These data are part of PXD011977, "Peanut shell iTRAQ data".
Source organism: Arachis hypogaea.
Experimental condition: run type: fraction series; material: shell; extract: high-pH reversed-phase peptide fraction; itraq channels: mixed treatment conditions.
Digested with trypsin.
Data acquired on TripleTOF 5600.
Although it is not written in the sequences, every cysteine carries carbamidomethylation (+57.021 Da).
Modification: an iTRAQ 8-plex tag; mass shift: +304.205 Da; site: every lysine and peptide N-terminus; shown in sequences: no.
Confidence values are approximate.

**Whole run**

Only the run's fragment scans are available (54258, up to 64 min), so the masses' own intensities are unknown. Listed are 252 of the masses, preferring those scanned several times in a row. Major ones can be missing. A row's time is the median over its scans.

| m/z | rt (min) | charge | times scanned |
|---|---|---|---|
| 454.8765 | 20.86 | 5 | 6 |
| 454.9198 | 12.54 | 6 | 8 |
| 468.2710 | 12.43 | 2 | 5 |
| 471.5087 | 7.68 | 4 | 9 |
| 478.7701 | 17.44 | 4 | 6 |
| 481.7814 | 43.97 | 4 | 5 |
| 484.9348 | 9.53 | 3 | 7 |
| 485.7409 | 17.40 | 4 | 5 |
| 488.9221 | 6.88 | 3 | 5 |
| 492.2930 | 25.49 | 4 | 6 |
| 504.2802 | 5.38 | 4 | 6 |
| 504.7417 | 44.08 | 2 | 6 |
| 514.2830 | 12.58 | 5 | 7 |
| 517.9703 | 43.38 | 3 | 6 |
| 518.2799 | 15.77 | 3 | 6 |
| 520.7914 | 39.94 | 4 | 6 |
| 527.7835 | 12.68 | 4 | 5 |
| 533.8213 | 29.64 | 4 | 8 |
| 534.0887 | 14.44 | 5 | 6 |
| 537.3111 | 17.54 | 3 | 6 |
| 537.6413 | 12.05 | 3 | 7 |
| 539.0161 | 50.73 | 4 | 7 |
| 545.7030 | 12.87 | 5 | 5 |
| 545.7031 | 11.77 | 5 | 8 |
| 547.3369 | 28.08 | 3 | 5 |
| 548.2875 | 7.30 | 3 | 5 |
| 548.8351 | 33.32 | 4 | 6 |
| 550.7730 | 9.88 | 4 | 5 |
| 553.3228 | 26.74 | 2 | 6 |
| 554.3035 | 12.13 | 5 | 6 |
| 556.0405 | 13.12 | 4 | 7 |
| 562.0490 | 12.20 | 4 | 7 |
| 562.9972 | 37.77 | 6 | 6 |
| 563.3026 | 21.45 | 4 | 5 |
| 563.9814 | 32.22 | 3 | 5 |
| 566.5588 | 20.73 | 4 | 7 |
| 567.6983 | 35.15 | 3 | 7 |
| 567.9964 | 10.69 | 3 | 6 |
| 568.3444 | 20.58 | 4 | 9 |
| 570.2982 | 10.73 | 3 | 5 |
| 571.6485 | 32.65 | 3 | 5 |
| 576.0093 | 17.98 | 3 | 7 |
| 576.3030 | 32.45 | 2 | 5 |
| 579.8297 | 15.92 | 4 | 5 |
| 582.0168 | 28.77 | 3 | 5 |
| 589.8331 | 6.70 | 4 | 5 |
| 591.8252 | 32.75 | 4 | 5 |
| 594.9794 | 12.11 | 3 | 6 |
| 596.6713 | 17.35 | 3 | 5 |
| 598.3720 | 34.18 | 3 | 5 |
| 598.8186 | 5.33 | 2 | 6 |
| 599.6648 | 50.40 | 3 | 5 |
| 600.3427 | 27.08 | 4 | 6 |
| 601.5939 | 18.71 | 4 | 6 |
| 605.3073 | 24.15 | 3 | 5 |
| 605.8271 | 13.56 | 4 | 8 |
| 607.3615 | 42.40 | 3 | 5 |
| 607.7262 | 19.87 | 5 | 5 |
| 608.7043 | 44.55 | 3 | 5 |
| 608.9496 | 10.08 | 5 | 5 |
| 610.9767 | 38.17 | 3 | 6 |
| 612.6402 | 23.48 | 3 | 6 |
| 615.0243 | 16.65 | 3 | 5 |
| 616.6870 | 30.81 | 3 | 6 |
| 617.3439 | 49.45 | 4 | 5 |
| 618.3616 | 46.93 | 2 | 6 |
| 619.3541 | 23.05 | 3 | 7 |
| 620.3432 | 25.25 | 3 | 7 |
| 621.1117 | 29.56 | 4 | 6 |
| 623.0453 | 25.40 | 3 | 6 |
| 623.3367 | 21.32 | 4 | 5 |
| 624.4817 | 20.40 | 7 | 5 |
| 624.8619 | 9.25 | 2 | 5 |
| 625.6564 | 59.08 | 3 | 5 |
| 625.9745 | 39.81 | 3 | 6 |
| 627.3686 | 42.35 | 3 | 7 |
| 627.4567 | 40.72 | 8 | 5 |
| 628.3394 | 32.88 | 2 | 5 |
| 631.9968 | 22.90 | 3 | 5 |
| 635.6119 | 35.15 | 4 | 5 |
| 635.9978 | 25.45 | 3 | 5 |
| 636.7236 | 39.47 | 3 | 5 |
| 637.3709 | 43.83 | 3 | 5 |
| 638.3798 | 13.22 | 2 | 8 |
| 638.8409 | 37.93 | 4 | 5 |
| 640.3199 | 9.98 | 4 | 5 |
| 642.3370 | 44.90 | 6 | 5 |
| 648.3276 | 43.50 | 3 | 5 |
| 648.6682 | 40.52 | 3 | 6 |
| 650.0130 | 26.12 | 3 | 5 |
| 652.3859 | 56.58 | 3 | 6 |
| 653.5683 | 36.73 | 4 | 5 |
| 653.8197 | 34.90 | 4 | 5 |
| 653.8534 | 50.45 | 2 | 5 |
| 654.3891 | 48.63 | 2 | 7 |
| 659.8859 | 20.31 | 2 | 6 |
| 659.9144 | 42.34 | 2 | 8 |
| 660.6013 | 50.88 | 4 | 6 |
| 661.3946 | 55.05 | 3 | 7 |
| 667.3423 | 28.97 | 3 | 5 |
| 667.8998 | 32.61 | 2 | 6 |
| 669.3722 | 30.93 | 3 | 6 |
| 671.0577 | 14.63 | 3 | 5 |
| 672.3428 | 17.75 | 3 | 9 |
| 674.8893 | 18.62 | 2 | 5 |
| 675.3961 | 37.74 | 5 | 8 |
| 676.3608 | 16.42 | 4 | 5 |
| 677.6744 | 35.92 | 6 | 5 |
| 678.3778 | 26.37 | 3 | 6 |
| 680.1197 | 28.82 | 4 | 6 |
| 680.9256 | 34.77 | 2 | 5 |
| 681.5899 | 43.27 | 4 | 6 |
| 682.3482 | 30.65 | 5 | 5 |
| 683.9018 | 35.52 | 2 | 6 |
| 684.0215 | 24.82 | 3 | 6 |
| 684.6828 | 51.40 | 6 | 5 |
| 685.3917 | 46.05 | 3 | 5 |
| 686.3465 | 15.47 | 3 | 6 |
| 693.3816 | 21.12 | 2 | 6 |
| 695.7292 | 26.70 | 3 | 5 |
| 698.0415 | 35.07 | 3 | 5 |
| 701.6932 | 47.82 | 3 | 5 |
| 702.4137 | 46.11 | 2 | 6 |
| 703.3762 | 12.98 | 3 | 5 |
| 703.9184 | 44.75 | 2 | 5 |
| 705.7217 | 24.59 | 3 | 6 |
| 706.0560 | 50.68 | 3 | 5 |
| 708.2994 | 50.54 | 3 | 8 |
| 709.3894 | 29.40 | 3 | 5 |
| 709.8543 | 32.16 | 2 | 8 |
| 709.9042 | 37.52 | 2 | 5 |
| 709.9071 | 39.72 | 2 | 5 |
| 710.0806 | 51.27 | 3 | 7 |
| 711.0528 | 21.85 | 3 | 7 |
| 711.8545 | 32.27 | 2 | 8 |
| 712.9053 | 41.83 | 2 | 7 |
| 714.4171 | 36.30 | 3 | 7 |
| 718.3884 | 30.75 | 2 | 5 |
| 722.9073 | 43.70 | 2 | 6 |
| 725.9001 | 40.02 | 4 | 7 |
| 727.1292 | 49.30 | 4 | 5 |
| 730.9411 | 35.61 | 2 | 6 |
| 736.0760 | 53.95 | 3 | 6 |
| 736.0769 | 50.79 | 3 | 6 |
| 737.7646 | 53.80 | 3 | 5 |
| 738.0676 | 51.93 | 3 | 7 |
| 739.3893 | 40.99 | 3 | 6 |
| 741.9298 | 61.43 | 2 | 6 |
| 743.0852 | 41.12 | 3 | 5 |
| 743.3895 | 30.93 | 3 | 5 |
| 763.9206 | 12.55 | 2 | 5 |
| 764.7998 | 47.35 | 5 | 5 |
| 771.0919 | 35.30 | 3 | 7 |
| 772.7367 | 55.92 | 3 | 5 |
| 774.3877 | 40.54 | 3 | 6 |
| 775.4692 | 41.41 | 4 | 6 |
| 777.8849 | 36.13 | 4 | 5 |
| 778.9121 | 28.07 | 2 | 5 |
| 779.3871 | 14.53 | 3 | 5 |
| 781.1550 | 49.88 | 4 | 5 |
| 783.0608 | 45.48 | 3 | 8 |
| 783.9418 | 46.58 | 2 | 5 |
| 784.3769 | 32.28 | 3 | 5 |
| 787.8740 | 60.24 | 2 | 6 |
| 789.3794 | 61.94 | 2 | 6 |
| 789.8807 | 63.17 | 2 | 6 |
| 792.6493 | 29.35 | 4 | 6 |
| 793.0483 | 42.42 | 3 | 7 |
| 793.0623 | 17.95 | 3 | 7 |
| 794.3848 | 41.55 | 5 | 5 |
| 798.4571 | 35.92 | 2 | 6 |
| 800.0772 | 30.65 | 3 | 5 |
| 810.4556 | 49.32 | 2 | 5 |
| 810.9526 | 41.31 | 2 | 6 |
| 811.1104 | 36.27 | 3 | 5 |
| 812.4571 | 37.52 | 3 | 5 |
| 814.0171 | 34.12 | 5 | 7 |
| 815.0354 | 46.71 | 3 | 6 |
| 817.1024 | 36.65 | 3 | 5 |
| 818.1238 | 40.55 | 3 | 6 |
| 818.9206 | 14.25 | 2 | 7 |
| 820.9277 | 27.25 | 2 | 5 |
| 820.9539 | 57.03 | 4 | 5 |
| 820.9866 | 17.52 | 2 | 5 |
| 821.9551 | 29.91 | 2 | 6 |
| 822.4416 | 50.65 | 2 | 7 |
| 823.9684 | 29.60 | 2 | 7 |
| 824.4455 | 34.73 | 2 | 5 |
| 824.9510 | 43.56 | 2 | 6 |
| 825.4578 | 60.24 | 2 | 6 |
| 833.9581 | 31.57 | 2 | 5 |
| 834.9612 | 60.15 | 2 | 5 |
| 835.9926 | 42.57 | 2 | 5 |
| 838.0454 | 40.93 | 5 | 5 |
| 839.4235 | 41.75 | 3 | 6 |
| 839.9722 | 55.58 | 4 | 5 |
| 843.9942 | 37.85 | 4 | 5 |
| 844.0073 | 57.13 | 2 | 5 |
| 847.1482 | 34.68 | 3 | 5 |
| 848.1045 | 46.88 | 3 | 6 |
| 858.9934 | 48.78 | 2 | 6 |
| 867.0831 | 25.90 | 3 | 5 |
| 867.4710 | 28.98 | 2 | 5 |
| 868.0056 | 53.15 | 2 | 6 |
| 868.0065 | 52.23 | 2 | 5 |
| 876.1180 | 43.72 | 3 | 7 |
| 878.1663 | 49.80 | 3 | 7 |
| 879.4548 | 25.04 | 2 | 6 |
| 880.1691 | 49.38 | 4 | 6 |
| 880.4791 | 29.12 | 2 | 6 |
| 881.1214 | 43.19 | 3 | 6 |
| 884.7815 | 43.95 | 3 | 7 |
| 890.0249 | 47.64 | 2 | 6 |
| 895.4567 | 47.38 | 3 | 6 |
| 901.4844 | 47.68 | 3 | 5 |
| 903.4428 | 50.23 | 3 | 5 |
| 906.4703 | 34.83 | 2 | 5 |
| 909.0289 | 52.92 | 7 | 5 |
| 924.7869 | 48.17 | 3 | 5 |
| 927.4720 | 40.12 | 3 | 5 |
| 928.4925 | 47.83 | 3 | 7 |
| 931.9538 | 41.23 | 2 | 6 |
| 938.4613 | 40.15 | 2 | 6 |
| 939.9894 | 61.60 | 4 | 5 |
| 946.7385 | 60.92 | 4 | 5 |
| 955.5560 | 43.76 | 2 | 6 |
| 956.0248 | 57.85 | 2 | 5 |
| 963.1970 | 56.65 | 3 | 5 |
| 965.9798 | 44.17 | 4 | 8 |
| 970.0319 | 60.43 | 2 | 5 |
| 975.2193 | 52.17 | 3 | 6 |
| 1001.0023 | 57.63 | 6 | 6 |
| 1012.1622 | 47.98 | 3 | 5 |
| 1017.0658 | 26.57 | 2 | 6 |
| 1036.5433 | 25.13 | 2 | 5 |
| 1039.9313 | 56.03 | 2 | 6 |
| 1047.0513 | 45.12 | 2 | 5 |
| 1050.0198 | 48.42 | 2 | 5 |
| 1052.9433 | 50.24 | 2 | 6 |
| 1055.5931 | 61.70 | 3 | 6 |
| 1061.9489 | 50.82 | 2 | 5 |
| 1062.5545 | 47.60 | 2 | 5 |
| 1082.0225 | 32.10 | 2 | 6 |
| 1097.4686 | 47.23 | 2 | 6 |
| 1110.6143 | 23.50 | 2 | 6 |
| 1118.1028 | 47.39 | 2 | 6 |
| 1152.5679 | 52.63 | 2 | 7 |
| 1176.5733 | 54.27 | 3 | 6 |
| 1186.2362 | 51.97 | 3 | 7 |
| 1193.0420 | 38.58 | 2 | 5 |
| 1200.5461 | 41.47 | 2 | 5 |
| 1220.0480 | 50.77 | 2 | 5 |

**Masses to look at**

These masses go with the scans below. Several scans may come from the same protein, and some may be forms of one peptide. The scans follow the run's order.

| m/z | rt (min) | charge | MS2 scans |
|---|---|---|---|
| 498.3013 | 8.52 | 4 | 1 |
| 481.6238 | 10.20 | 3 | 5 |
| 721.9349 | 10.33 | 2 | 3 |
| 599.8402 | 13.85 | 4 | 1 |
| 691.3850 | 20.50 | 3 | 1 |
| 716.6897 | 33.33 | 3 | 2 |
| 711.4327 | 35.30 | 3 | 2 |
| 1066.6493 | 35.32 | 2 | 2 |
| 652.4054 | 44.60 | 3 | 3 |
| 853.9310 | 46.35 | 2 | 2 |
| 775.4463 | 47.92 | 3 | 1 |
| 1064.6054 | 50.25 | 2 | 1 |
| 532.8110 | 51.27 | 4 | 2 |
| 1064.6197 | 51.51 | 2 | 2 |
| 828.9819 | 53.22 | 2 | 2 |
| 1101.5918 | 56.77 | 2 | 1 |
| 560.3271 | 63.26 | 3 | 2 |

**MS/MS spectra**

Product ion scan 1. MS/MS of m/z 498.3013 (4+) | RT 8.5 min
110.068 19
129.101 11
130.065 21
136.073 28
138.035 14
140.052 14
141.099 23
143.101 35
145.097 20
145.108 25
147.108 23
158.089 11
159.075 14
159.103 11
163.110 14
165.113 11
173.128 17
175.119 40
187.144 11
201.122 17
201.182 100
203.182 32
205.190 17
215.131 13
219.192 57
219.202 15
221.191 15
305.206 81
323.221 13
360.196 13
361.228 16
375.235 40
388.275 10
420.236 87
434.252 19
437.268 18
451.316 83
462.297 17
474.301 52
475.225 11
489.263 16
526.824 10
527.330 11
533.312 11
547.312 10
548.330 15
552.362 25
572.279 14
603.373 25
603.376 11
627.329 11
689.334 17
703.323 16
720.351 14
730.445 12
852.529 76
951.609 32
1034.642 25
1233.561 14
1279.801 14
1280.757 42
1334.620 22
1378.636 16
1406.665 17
Sequences that fit: {"DKVTLDASTK": "high"}
Fragment matches:
420.236 b(1)+
451.316 y(1)+
526.824 b(4)++
527.330 b(4)++ isotope
552.362 y(2)+
852.529 b(2)+
951.609 b(3)+
1034.642 b(4)-H2O+
1280.757 b(6)+

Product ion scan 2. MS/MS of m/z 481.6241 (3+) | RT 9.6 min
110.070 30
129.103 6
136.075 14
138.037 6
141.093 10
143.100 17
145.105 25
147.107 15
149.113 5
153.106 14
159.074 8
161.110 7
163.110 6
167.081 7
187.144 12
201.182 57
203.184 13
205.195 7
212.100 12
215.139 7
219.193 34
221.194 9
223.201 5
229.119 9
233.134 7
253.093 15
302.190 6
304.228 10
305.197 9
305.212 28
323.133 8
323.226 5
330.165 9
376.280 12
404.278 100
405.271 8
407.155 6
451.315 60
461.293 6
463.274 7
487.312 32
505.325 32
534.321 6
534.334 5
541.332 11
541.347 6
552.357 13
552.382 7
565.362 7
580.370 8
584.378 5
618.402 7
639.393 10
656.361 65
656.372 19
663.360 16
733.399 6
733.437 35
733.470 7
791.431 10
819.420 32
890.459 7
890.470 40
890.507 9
Compared with scan 1, this peptide measures about 547.33 Da lighter. Recurring here: that scan's y(1)+ and y(2)+. Moved by the same mass: scan 1's b(3)+ to 404.278 (b(1)+ here), b(6)+ to 733.437 (b(4)+ here).
Sequences that fit: {"VTLDASTK": "high"}
Fragment matches:
305.212 whole tag
330.165 internal-TLD
376.280 a(1)+
404.278 b(1)+
451.315 y(1)+
487.312 b(2)-H2O+
505.325 b(2)+
552.357 y(2)+
618.402 b(3)+
639.393 y(3)+
733.437 b(4)+

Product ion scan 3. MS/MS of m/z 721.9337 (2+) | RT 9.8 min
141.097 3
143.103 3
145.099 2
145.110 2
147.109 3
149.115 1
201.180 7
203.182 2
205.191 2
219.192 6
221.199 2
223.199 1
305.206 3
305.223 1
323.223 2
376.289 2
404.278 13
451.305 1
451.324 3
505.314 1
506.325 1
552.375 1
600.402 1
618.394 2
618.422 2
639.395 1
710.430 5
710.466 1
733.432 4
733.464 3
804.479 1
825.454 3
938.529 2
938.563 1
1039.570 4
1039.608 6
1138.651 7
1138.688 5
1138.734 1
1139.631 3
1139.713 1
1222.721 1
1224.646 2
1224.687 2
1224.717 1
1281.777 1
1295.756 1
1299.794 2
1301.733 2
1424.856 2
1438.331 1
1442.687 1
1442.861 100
The same neutral mass as scan 2, at another charge and at about the same time. Shared peaks include that scan's b(1)+, b(4)+, y(1)+ and y(3)+.
Sequences that fit: {"VTLDASTK": "high"}
Fragment matches:
376.289 a(1)+
404.278 b(1)+
451.324 y(1)+
552.375 y(2)+
600.402 b(3)-H2O+
618.422 b(3)+
639.395 y(3)+
710.430 y(4)+
733.432 b(4)+
804.479 b(5)+
825.454 y(5)+
938.563 y(6)+
1039.608 y(7)+

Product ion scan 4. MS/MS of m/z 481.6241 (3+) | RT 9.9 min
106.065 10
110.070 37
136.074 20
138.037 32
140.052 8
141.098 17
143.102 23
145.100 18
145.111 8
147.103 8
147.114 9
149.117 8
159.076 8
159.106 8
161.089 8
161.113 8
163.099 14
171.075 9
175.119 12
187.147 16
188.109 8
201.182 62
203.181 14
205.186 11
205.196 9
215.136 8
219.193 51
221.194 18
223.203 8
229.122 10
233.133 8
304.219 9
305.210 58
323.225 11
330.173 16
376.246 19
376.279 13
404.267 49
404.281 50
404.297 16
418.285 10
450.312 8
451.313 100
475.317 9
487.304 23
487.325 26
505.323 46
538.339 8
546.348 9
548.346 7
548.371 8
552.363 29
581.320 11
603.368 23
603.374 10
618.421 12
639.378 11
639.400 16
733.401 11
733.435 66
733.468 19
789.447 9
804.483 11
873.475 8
Same precursor as scan 2 and at about the same time. Recurring here: that scan's b(1)+, b(2)+, b(4)+, y(1)+, y(2)+ and y(3)+.
Sequences that fit: {"VTLDASTK": "high"}
Fragment matches:
305.210 whole tag
376.279 a(1)+
404.281 b(1)+
451.313 y(1)+
487.325 b(2)-H2O+
505.323 b(2)+
552.363 y(2)+
618.421 b(3)+
639.400 y(3)+
733.435 b(4)+
804.483 b(5)+

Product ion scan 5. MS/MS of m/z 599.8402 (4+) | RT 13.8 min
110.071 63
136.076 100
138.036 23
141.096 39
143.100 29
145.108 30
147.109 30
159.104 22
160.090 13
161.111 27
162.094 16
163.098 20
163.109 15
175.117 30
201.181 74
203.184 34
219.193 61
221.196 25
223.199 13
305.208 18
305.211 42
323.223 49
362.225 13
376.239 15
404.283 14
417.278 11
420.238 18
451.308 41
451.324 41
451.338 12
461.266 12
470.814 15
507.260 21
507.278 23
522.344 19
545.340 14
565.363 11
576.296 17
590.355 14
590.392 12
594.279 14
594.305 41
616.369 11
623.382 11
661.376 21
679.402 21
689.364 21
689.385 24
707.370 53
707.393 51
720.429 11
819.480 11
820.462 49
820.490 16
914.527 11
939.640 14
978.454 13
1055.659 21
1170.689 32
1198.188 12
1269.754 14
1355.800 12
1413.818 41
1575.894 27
Sequences that fit: {"SDSLLYGSVDN(deam)GKK": "fairly high"}
Fragment matches:
136.076 imm Y
305.211 whole tag
451.324 y(1)+
507.278 b(2)+
576.296 b(3)-H2O+
594.305 b(3)+
689.385 b(4)-H2O+
707.393 b(4)+
820.462 b(5)+
1055.659 y(4)+
1170.689 y(5)+
1269.754 y(6)+
1413.818 y(8)+

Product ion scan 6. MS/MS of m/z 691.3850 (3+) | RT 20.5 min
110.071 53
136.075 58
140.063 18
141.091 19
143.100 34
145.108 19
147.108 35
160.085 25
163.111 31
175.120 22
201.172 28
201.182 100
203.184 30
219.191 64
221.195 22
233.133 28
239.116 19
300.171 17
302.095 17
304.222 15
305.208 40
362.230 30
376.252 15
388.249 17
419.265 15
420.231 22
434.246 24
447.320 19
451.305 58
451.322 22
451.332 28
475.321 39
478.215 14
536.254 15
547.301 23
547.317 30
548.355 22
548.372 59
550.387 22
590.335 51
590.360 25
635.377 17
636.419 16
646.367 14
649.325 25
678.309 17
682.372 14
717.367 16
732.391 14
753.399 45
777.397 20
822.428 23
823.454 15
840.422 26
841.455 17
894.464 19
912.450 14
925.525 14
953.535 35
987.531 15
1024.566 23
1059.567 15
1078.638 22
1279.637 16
Sequences that fit: {"GIDYSLANGEISPK": "high"}
Fragment matches:
136.075 imm Y
362.230 b(1)+
447.320 a(2)+
451.322 y(1)+
475.321 b(2)+
548.372 y(2)+
590.335 b(3)+
753.399 b(4)+
822.428 b(5)-H2O+
953.535 b(6)+
1024.566 b(7)+

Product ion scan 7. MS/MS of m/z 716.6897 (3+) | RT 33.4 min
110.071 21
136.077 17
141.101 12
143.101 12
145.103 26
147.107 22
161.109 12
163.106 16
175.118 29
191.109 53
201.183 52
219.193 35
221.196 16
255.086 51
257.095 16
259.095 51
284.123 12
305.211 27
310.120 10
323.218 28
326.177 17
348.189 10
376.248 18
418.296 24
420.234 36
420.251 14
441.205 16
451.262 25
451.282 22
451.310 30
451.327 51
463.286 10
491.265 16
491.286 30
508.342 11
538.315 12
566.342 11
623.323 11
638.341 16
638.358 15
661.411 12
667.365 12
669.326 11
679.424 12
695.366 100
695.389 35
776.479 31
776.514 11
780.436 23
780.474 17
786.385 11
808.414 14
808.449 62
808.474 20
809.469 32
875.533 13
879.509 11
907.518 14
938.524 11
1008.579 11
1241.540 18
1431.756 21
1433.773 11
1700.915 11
Sequences that fit: {"DAFGLVSN(deam)GANQDIDGHL": "fairly high", "DAFGLVSNGAN(deam)QDIDGHL": "very low"}
Fragment matches under the best match:
110.071 imm H
305.211 whole tag
326.177 y(3)+
420.234 b(1)+
441.205 y(4)+
463.286 a(2)+
491.286 b(2)+
638.341 b(3)+
669.326 y(6)+
695.366 b(4)+
808.449 b(5)+
907.518 b(6)+
1241.540 y(12)+

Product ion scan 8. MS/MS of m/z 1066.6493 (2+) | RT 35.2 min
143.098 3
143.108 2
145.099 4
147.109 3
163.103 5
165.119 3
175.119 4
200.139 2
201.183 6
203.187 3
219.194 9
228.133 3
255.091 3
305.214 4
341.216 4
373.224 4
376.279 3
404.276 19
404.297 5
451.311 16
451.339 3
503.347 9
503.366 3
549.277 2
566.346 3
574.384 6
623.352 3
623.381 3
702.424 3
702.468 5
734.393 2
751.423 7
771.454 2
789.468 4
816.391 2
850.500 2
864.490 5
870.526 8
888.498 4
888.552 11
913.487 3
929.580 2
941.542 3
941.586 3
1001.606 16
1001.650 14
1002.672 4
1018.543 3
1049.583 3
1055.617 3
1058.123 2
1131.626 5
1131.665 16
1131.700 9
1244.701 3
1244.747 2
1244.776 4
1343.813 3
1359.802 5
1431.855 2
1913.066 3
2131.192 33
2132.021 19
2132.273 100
Sequences that fit: {"VVAQSVLPGILQGDK": "high"}
Fragment matches:
305.214 whole tag
376.279 a(1)+
404.276 b(1)+
451.311 y(1)+
503.347 b(2)+
566.346 y(2)+
574.384 b(3)+
734.393 y(4)-NH3+
751.423 y(4)+
771.454 b(5)-H2O+
789.468 b(5)+
870.526 b(6)-H2O+
888.552 b(6)+
1058.123 precursor-NH3++
1131.665 y(8)+
1244.747 y(9)+
1343.813 y(10)+
2132.273 precursor+

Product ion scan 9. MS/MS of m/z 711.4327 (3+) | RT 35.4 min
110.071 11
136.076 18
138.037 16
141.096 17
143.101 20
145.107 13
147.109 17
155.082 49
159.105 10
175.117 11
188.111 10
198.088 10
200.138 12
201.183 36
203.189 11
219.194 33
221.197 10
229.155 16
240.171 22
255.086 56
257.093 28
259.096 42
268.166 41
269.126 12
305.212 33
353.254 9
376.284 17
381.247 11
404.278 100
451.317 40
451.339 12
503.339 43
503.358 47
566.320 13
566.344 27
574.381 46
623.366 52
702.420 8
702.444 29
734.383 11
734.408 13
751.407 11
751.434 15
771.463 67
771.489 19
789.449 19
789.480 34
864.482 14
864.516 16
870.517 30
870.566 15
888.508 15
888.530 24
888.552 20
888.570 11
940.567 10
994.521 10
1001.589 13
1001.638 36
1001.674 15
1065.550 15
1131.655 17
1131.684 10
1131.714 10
The same neutral mass as scan 8, at another charge and at about the same time. Recurring here: that scan's b(2)+, b(3)+, b(5)+, b(6)+, y(1)+, y(2)+, y(4)+ and y(8)+.
Sequences that fit: {"VVAQSVLPGILQGDK": "high"}
Fragment matches:
268.166 internal-LPG
305.212 whole tag
376.284 a(1)+
381.247 internal-LPGI
404.278 b(1)+
451.317 y(1)+
503.358 b(2)+
566.344 y(2)+
574.381 b(3)+
623.366 y(3)+
702.444 b(4)+
734.408 y(4)-NH3+
751.434 y(4)+
771.463 b(5)-H2O+
789.480 b(5)+
864.516 y(5)+
888.552 b(6)+
1001.638 b(7)+
1131.655 y(8)+

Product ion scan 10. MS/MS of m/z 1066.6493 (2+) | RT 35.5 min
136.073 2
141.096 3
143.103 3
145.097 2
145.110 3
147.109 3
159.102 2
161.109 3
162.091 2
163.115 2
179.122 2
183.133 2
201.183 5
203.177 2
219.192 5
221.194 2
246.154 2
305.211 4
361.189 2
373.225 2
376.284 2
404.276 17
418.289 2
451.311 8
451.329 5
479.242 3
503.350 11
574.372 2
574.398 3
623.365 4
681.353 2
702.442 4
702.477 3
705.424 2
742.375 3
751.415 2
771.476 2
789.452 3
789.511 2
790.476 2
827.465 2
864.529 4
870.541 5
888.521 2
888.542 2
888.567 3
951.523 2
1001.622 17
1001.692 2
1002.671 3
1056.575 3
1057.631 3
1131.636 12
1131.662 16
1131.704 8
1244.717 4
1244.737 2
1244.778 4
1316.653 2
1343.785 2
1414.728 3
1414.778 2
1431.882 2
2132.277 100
Same precursor as scan 8 and at about the same time. The peaks in common include that scan's b(1)+, b(2)+, b(3)+, b(6)+, y(1)+, y(4)+, y(8)+ and y(9)+.
Sequences that fit: {"VVAQSVLPGILQGDK": "high"}
Fragment matches:
305.211 whole tag
376.284 a(1)+
404.276 b(1)+
451.311 y(1)+
503.350 b(2)+
574.398 b(3)+
623.365 y(3)+
702.442 b(4)+
751.415 y(4)+
771.476 b(5)-H2O+
870.541 b(6)-H2O+
888.542 b(6)+
1001.622 b(7)+
1057.631 precursor-H2O++
1131.662 y(8)+
1244.737 y(9)+
2132.277 precursor+

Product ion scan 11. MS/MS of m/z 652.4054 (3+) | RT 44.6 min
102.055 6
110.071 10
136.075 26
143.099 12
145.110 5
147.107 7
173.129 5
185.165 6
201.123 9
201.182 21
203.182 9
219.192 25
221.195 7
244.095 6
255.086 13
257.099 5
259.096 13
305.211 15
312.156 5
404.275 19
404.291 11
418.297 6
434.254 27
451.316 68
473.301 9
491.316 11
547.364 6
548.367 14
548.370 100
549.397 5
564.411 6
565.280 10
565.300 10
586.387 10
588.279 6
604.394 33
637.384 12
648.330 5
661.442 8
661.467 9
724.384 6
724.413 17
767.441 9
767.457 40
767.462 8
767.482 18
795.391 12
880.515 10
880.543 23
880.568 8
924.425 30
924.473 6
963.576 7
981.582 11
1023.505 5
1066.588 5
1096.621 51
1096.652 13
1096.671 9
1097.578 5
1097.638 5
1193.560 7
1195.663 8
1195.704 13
Sequences that fit: {"VSLYLTDVVLPK": "high"}
Fragment matches:
136.075 imm Y
173.129 internal-SL-CO
201.123 internal-SL
305.211 whole tag
404.275 b(1)+
451.316 y(1)+
473.301 b(2)-H2O+
491.316 b(2)+
548.370 y(2)+
586.387 b(3)-H2O+
604.394 b(3)+
661.467 y(3)+
767.462 b(4)+
880.543 b(5)+
963.576 b(6)-H2O+
981.582 b(6)+
1096.621 b(7)+
1195.704 b(8)+

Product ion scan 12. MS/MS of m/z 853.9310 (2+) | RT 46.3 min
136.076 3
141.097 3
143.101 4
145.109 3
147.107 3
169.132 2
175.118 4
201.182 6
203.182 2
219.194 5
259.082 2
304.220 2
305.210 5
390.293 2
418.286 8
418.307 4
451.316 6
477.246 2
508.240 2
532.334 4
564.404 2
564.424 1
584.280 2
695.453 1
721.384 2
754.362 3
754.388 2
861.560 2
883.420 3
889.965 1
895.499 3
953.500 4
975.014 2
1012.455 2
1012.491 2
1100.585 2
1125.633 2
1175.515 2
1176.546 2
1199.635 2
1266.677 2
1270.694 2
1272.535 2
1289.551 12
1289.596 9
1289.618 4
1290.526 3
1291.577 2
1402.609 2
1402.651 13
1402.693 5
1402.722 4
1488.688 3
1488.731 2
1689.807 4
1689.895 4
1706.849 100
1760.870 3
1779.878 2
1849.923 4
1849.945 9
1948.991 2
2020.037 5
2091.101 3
Sequences that fit: {"INYEEFVAMMR": "fairly high"}
Fragment matches:
136.076 imm Y
175.118 y(1)+
305.210 whole tag
508.240 y(4)+
532.334 b(2)+
754.362 y(6)+
883.420 y(7)+
953.500 b(5)+
1012.455 y(8)+
1175.515 y(9)+
1199.635 b(7)+
1272.535 y(10)-NH3+
1289.551 y(10)+
1706.849 precursor+

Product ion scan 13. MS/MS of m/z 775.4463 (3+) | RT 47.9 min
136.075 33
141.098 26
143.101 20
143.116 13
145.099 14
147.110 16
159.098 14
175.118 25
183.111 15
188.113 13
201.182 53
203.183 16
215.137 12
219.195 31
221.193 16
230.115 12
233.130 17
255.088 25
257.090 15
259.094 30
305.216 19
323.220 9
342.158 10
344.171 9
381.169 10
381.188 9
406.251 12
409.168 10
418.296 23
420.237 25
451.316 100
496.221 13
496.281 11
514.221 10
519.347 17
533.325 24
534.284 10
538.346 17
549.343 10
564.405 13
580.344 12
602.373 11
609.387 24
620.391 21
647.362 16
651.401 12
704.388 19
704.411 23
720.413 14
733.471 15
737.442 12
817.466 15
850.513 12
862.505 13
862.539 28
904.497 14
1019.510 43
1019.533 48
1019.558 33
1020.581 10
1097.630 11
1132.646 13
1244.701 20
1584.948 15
Sequences that fit: {"N(deam)GGLGLSDIITQIQASK": "high"}
Fragment matches:
420.237 b(1)+
451.316 y(1)+
534.284 b(3)+
538.346 y(2)+
609.387 y(3)+
647.362 b(4)+
704.388 b(5)+
720.413 y(4)-NH3+
737.442 y(4)+
817.466 b(6)+
850.513 y(5)+
904.497 b(7)+
1019.533 b(8)+

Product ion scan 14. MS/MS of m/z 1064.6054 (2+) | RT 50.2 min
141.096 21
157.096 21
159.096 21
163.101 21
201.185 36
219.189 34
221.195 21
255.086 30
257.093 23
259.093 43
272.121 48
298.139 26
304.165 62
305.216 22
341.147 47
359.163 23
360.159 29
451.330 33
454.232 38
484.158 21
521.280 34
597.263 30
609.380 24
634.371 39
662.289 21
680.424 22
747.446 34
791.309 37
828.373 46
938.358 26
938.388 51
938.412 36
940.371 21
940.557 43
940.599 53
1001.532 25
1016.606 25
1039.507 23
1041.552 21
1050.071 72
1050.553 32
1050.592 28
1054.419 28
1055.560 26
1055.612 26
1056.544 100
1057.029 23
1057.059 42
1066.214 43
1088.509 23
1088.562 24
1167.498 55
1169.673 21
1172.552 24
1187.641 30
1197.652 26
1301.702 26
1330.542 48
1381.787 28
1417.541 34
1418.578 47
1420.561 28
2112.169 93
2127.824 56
Sequences that fit: {"TDLISSLLATEAGTK": "fairly high"}
Fragment matches:
521.280 b(2)+
609.380 y(3)+
634.371 b(3)+
680.424 y(4)+
747.446 b(4)+
1016.606 b(7)-H2O+
1055.612 precursor-H2O++
1381.787 y(11)+

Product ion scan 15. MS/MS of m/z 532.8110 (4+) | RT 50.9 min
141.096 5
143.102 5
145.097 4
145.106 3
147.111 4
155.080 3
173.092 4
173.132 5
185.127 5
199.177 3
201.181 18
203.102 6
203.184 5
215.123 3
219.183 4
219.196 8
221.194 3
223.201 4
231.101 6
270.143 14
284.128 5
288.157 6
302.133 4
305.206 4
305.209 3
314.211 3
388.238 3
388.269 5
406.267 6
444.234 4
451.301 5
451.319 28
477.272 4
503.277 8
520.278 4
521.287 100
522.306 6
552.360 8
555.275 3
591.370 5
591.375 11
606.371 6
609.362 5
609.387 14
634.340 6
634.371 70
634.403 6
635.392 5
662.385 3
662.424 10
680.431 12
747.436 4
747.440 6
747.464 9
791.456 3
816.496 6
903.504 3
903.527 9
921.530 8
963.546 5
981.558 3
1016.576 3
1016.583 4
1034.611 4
The same neutral mass as scan 14, at another charge. Recurring here: that scan's b(2)+, b(3)+, y(3)+ and y(4)+.
Sequences that fit: {"TDLISSLLATEAGTK": "high"}
Fragment matches:
145.097 internal-AT-CO
173.092 internal-AT
203.102 internal-TE-CO
231.101 internal-TE
288.157 internal-ISS
314.211 internal-LIS
406.267 b(1)+
451.319 y(1)+
503.277 b(2)-H2O+
521.287 b(2)+
552.360 y(2)+
591.375 y(3)-H2O+
606.371 a(3)+
609.387 y(3)+
634.371 b(3)+
662.424 y(4)-H2O+
680.431 y(4)+
747.464 b(4)+
791.456 y(5)-H2O+
816.496 b(5)-H2O+
903.504 b(6)-H2O+
921.530 b(6)+
963.546 y(7)-H2O+
981.558 y(7)+
1016.583 b(7)-H2O+
1034.611 b(7)+

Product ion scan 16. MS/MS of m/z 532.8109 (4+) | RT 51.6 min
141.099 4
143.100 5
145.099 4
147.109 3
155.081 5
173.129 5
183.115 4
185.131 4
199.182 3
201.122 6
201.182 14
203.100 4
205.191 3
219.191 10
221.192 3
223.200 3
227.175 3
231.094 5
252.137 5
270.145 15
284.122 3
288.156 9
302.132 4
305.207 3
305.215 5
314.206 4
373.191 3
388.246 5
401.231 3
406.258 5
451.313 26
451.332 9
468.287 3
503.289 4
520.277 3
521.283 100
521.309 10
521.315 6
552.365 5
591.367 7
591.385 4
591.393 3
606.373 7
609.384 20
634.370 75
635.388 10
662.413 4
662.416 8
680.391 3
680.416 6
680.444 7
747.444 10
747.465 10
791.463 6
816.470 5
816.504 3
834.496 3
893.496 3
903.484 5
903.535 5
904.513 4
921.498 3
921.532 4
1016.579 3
The same precursor as scan 15. The peaks in common include scan 15's b(2)+, b(3)+, b(4)+, b(6)+, y(1)+, y(2)+, y(3)+ and y(4)+.
Sequences that fit: {"TDLISSLLATEAGTK": "high"}
Fragment matches:
173.129 internal-IS-CO
199.182 internal-LI-CO
201.122 internal-IS
227.175 internal-LI
270.145 internal-ISS-H2O
284.122 internal-ATE-H2O
288.156 internal-ISS
302.132 internal-ATE
314.206 internal-LIS
406.258 b(1)+
451.313 y(1)+
521.283 b(2)+
552.365 y(2)+
591.385 y(3)-H2O+
606.373 a(3)+
609.384 y(3)+
634.370 b(3)+
662.413 y(4)-H2O+
680.416 y(4)+
747.465 b(4)+
791.463 y(5)-H2O+
816.470 b(5)-H2O+
834.496 b(5)+
893.496 y(6)-NH3+
921.532 b(6)+
1016.579 b(7)-H2O+

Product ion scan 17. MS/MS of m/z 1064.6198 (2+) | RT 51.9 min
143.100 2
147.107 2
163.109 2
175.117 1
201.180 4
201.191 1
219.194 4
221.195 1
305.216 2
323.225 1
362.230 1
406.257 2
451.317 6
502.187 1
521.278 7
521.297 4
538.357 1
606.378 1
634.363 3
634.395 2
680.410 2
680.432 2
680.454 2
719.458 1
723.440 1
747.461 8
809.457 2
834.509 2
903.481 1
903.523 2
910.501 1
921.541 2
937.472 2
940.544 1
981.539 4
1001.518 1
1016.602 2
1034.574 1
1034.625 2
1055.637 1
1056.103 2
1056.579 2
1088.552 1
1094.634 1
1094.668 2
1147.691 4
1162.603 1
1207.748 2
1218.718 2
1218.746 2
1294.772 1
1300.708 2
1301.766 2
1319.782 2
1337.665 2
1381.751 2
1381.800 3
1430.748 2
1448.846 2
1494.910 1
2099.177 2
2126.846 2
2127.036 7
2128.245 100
Same neutral mass as scan 15, in a different charge state. Recurring here: scan 15's b(1)+, b(2)+, b(3)+, b(4)+, y(1)+, y(4)+ and y(7)+.
Sequences that fit: {"TDLISSLLATEAGTK": "high"}
Fragment matches:
406.257 b(1)+
451.317 y(1)+
521.278 b(2)+
606.378 a(3)+
634.363 b(3)+
680.432 y(4)+
719.458 a(4)+
747.461 b(4)+
809.457 y(5)+
903.523 b(6)-H2O+
910.501 y(6)+
981.539 y(7)+
1016.602 b(7)-H2O+
1056.103 precursor-NH3++
1094.634 y(8)+
1147.691 b(8)+
1218.718 b(9)+
1294.772 y(10)+
1301.766 b(10)-H2O+
1319.782 b(10)+
1381.800 y(11)+

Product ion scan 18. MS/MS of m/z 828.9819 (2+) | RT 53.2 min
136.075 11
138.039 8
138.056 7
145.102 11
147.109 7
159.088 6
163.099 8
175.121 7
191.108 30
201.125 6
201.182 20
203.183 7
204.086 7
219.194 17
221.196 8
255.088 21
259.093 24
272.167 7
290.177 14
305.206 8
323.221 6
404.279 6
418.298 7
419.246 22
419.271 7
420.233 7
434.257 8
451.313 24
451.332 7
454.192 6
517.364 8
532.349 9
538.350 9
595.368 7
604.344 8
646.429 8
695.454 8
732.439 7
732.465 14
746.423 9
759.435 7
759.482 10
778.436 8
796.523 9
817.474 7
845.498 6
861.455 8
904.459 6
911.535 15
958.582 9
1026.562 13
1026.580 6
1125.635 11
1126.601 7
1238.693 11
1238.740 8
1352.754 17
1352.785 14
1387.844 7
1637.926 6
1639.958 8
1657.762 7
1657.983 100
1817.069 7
Sequences that fit: {"NLVDDIVALAGPR": "fairly high"}
Fragment matches:
175.121 y(1)+
272.167 y(2)+
532.349 b(2)+
746.423 b(4)+
861.455 b(5)+
911.535 y(9)+
1026.562 y(10)+
1125.635 y(11)+
1238.693 y(12)+

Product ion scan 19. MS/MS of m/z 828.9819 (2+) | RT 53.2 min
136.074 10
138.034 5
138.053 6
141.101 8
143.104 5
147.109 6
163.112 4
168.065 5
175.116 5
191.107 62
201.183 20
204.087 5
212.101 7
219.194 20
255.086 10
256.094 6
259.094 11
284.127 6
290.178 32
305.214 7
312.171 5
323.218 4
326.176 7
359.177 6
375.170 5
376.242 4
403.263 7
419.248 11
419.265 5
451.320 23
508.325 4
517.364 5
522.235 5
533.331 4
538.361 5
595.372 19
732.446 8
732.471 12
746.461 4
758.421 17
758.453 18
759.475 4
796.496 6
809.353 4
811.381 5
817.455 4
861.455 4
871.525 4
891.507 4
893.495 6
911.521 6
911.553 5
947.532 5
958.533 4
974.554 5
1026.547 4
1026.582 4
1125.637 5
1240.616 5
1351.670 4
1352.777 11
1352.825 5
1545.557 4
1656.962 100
The same precursor as scan 18 and at about the same time. The peaks in common include that scan's b(5)+, y(1)+, y(9)+, y(10)+ and y(11)+.
Sequences that fit: {"NLVDDIVALAGPR": "fairly high"}
Fragment matches:
175.116 y(1)+
312.171 y(3)-NH3+
419.248 b(1)+
796.496 y(8)+
861.455 b(5)+
893.495 y(9)-H2O+
911.521 y(9)+
974.554 b(6)+
1026.547 y(10)+
1125.637 y(11)+

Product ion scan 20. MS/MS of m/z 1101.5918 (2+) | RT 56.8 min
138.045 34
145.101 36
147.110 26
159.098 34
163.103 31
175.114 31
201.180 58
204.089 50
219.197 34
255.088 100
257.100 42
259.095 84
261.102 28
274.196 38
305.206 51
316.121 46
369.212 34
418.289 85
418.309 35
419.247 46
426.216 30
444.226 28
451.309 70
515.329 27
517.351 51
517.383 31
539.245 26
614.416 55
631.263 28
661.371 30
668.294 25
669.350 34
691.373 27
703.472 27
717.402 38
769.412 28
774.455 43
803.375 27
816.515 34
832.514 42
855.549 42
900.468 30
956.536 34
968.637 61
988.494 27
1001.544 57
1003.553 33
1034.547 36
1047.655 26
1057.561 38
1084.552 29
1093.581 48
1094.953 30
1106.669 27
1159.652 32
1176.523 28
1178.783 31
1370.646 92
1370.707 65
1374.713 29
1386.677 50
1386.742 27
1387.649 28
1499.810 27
Sequences that fit: unknown

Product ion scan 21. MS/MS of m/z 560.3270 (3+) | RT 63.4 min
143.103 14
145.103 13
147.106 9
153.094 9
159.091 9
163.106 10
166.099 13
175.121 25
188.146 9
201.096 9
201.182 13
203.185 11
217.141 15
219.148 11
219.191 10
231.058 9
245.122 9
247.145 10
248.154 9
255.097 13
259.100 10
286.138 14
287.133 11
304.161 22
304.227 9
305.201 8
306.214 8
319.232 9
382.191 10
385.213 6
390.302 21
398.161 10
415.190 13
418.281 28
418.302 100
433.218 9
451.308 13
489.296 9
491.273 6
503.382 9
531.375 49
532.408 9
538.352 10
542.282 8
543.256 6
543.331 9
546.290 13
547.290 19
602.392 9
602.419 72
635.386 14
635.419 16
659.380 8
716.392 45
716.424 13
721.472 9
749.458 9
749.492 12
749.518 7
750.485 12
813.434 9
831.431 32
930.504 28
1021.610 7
Sequences that fit: {"LIAFVDGLIEER": "high"}
Fragment matches:
175.121 y(1)+
247.145 internal-FV
287.133 y(2)-NH3+
304.161 y(2)+
385.213 internal-VDGL
390.302 a(1)+
415.190 y(3)-H2O+
418.302 b(1)+
503.382 a(2)+
531.375 b(2)+
546.290 y(4)+
602.419 b(3)+
659.380 y(5)+
716.392 y(6)+
749.492 b(4)+
831.431 y(7)+
930.504 y(8)+

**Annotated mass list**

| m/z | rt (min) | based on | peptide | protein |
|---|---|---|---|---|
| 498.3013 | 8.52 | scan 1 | DKVTLDASTK | inositol-phosphate phosphatase (A0A445DJC2) |
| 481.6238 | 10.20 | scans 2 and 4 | VTLDASTK | inositol-phosphate phosphatase (A0A445DJC2) |
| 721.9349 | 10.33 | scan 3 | VTLDASTK | inositol-phosphate phosphatase (A0A445DJC2) |
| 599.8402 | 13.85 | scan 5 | SDSLLYGSVDN(deam)GKK | Clustered mitochondria protein homolog (A0A445BZL8) |
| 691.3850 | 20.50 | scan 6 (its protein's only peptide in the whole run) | GIDYSLANGEISPK | SP-RING-type domain-containing protein (A0A445D722) (rests on one peptide) |
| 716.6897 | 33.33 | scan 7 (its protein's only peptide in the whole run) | DAFGLVSN(deam)GANQDIDGHL (site uncertain) | non-specific serine/threonine protein kinase (A0A445DT14) (rests on one peptide) |
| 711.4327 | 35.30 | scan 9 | VVAQSVLPGILQGDK | Clustered mitochondria protein homolog (A0A445BZL8) |
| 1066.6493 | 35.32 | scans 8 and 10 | VVAQSVLPGILQGDK | Clustered mitochondria protein homolog (A0A445BZL8) |
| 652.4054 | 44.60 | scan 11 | VSLYLTDVVLPK | Clustered mitochondria protein homolog (A0A445BZL8) |
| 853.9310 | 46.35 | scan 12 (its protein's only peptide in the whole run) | INYEEFVAMMR | non-specific serine/threonine protein kinase (A0A444YG60) (rests on one peptide) |
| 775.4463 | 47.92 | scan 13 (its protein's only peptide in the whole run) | N(deam)GGLGLSDIITQIQASK | TOG domain-containing protein (A0A444YMG4) (rests on one peptide) |
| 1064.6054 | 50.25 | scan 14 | TDLISSLLATEAGTK | inositol-phosphate phosphatase (A0A445DJC2) |
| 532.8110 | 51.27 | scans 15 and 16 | TDLISSLLATEAGTK | inositol-phosphate phosphatase (A0A445DJC2) |
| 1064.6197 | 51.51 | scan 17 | TDLISSLLATEAGTK | inositol-phosphate phosphatase (A0A445DJC2) |
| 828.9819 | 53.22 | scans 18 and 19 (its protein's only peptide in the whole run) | NLVDDIVALAGPR | Uncharacterized protein (A0A445A812) (rests on one peptide) |
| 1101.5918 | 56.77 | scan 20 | unknown | - |
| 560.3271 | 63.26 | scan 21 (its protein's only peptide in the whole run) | LIAFVDGLIEER | Cytochrome P450 (A0A445E9I3) (rests on one peptide) |

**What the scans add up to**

- Scans 1, 2, 3, 4, 14, 15, 16 and 17: 3 peptides of inositol-phosphate phosphatase (Ahy_A04g021090, A0A445DJC2). These scans cover residues 557-571 and 573-582 of its 674 residues.
- Scans 5, 8, 9, 10 and 11: 3 peptides of Clustered mitochondria protein homolog (Ahy_A08g040321, A0A445BZL8). These scans cover residues 576-604 and 786-797 of its 1419 residues.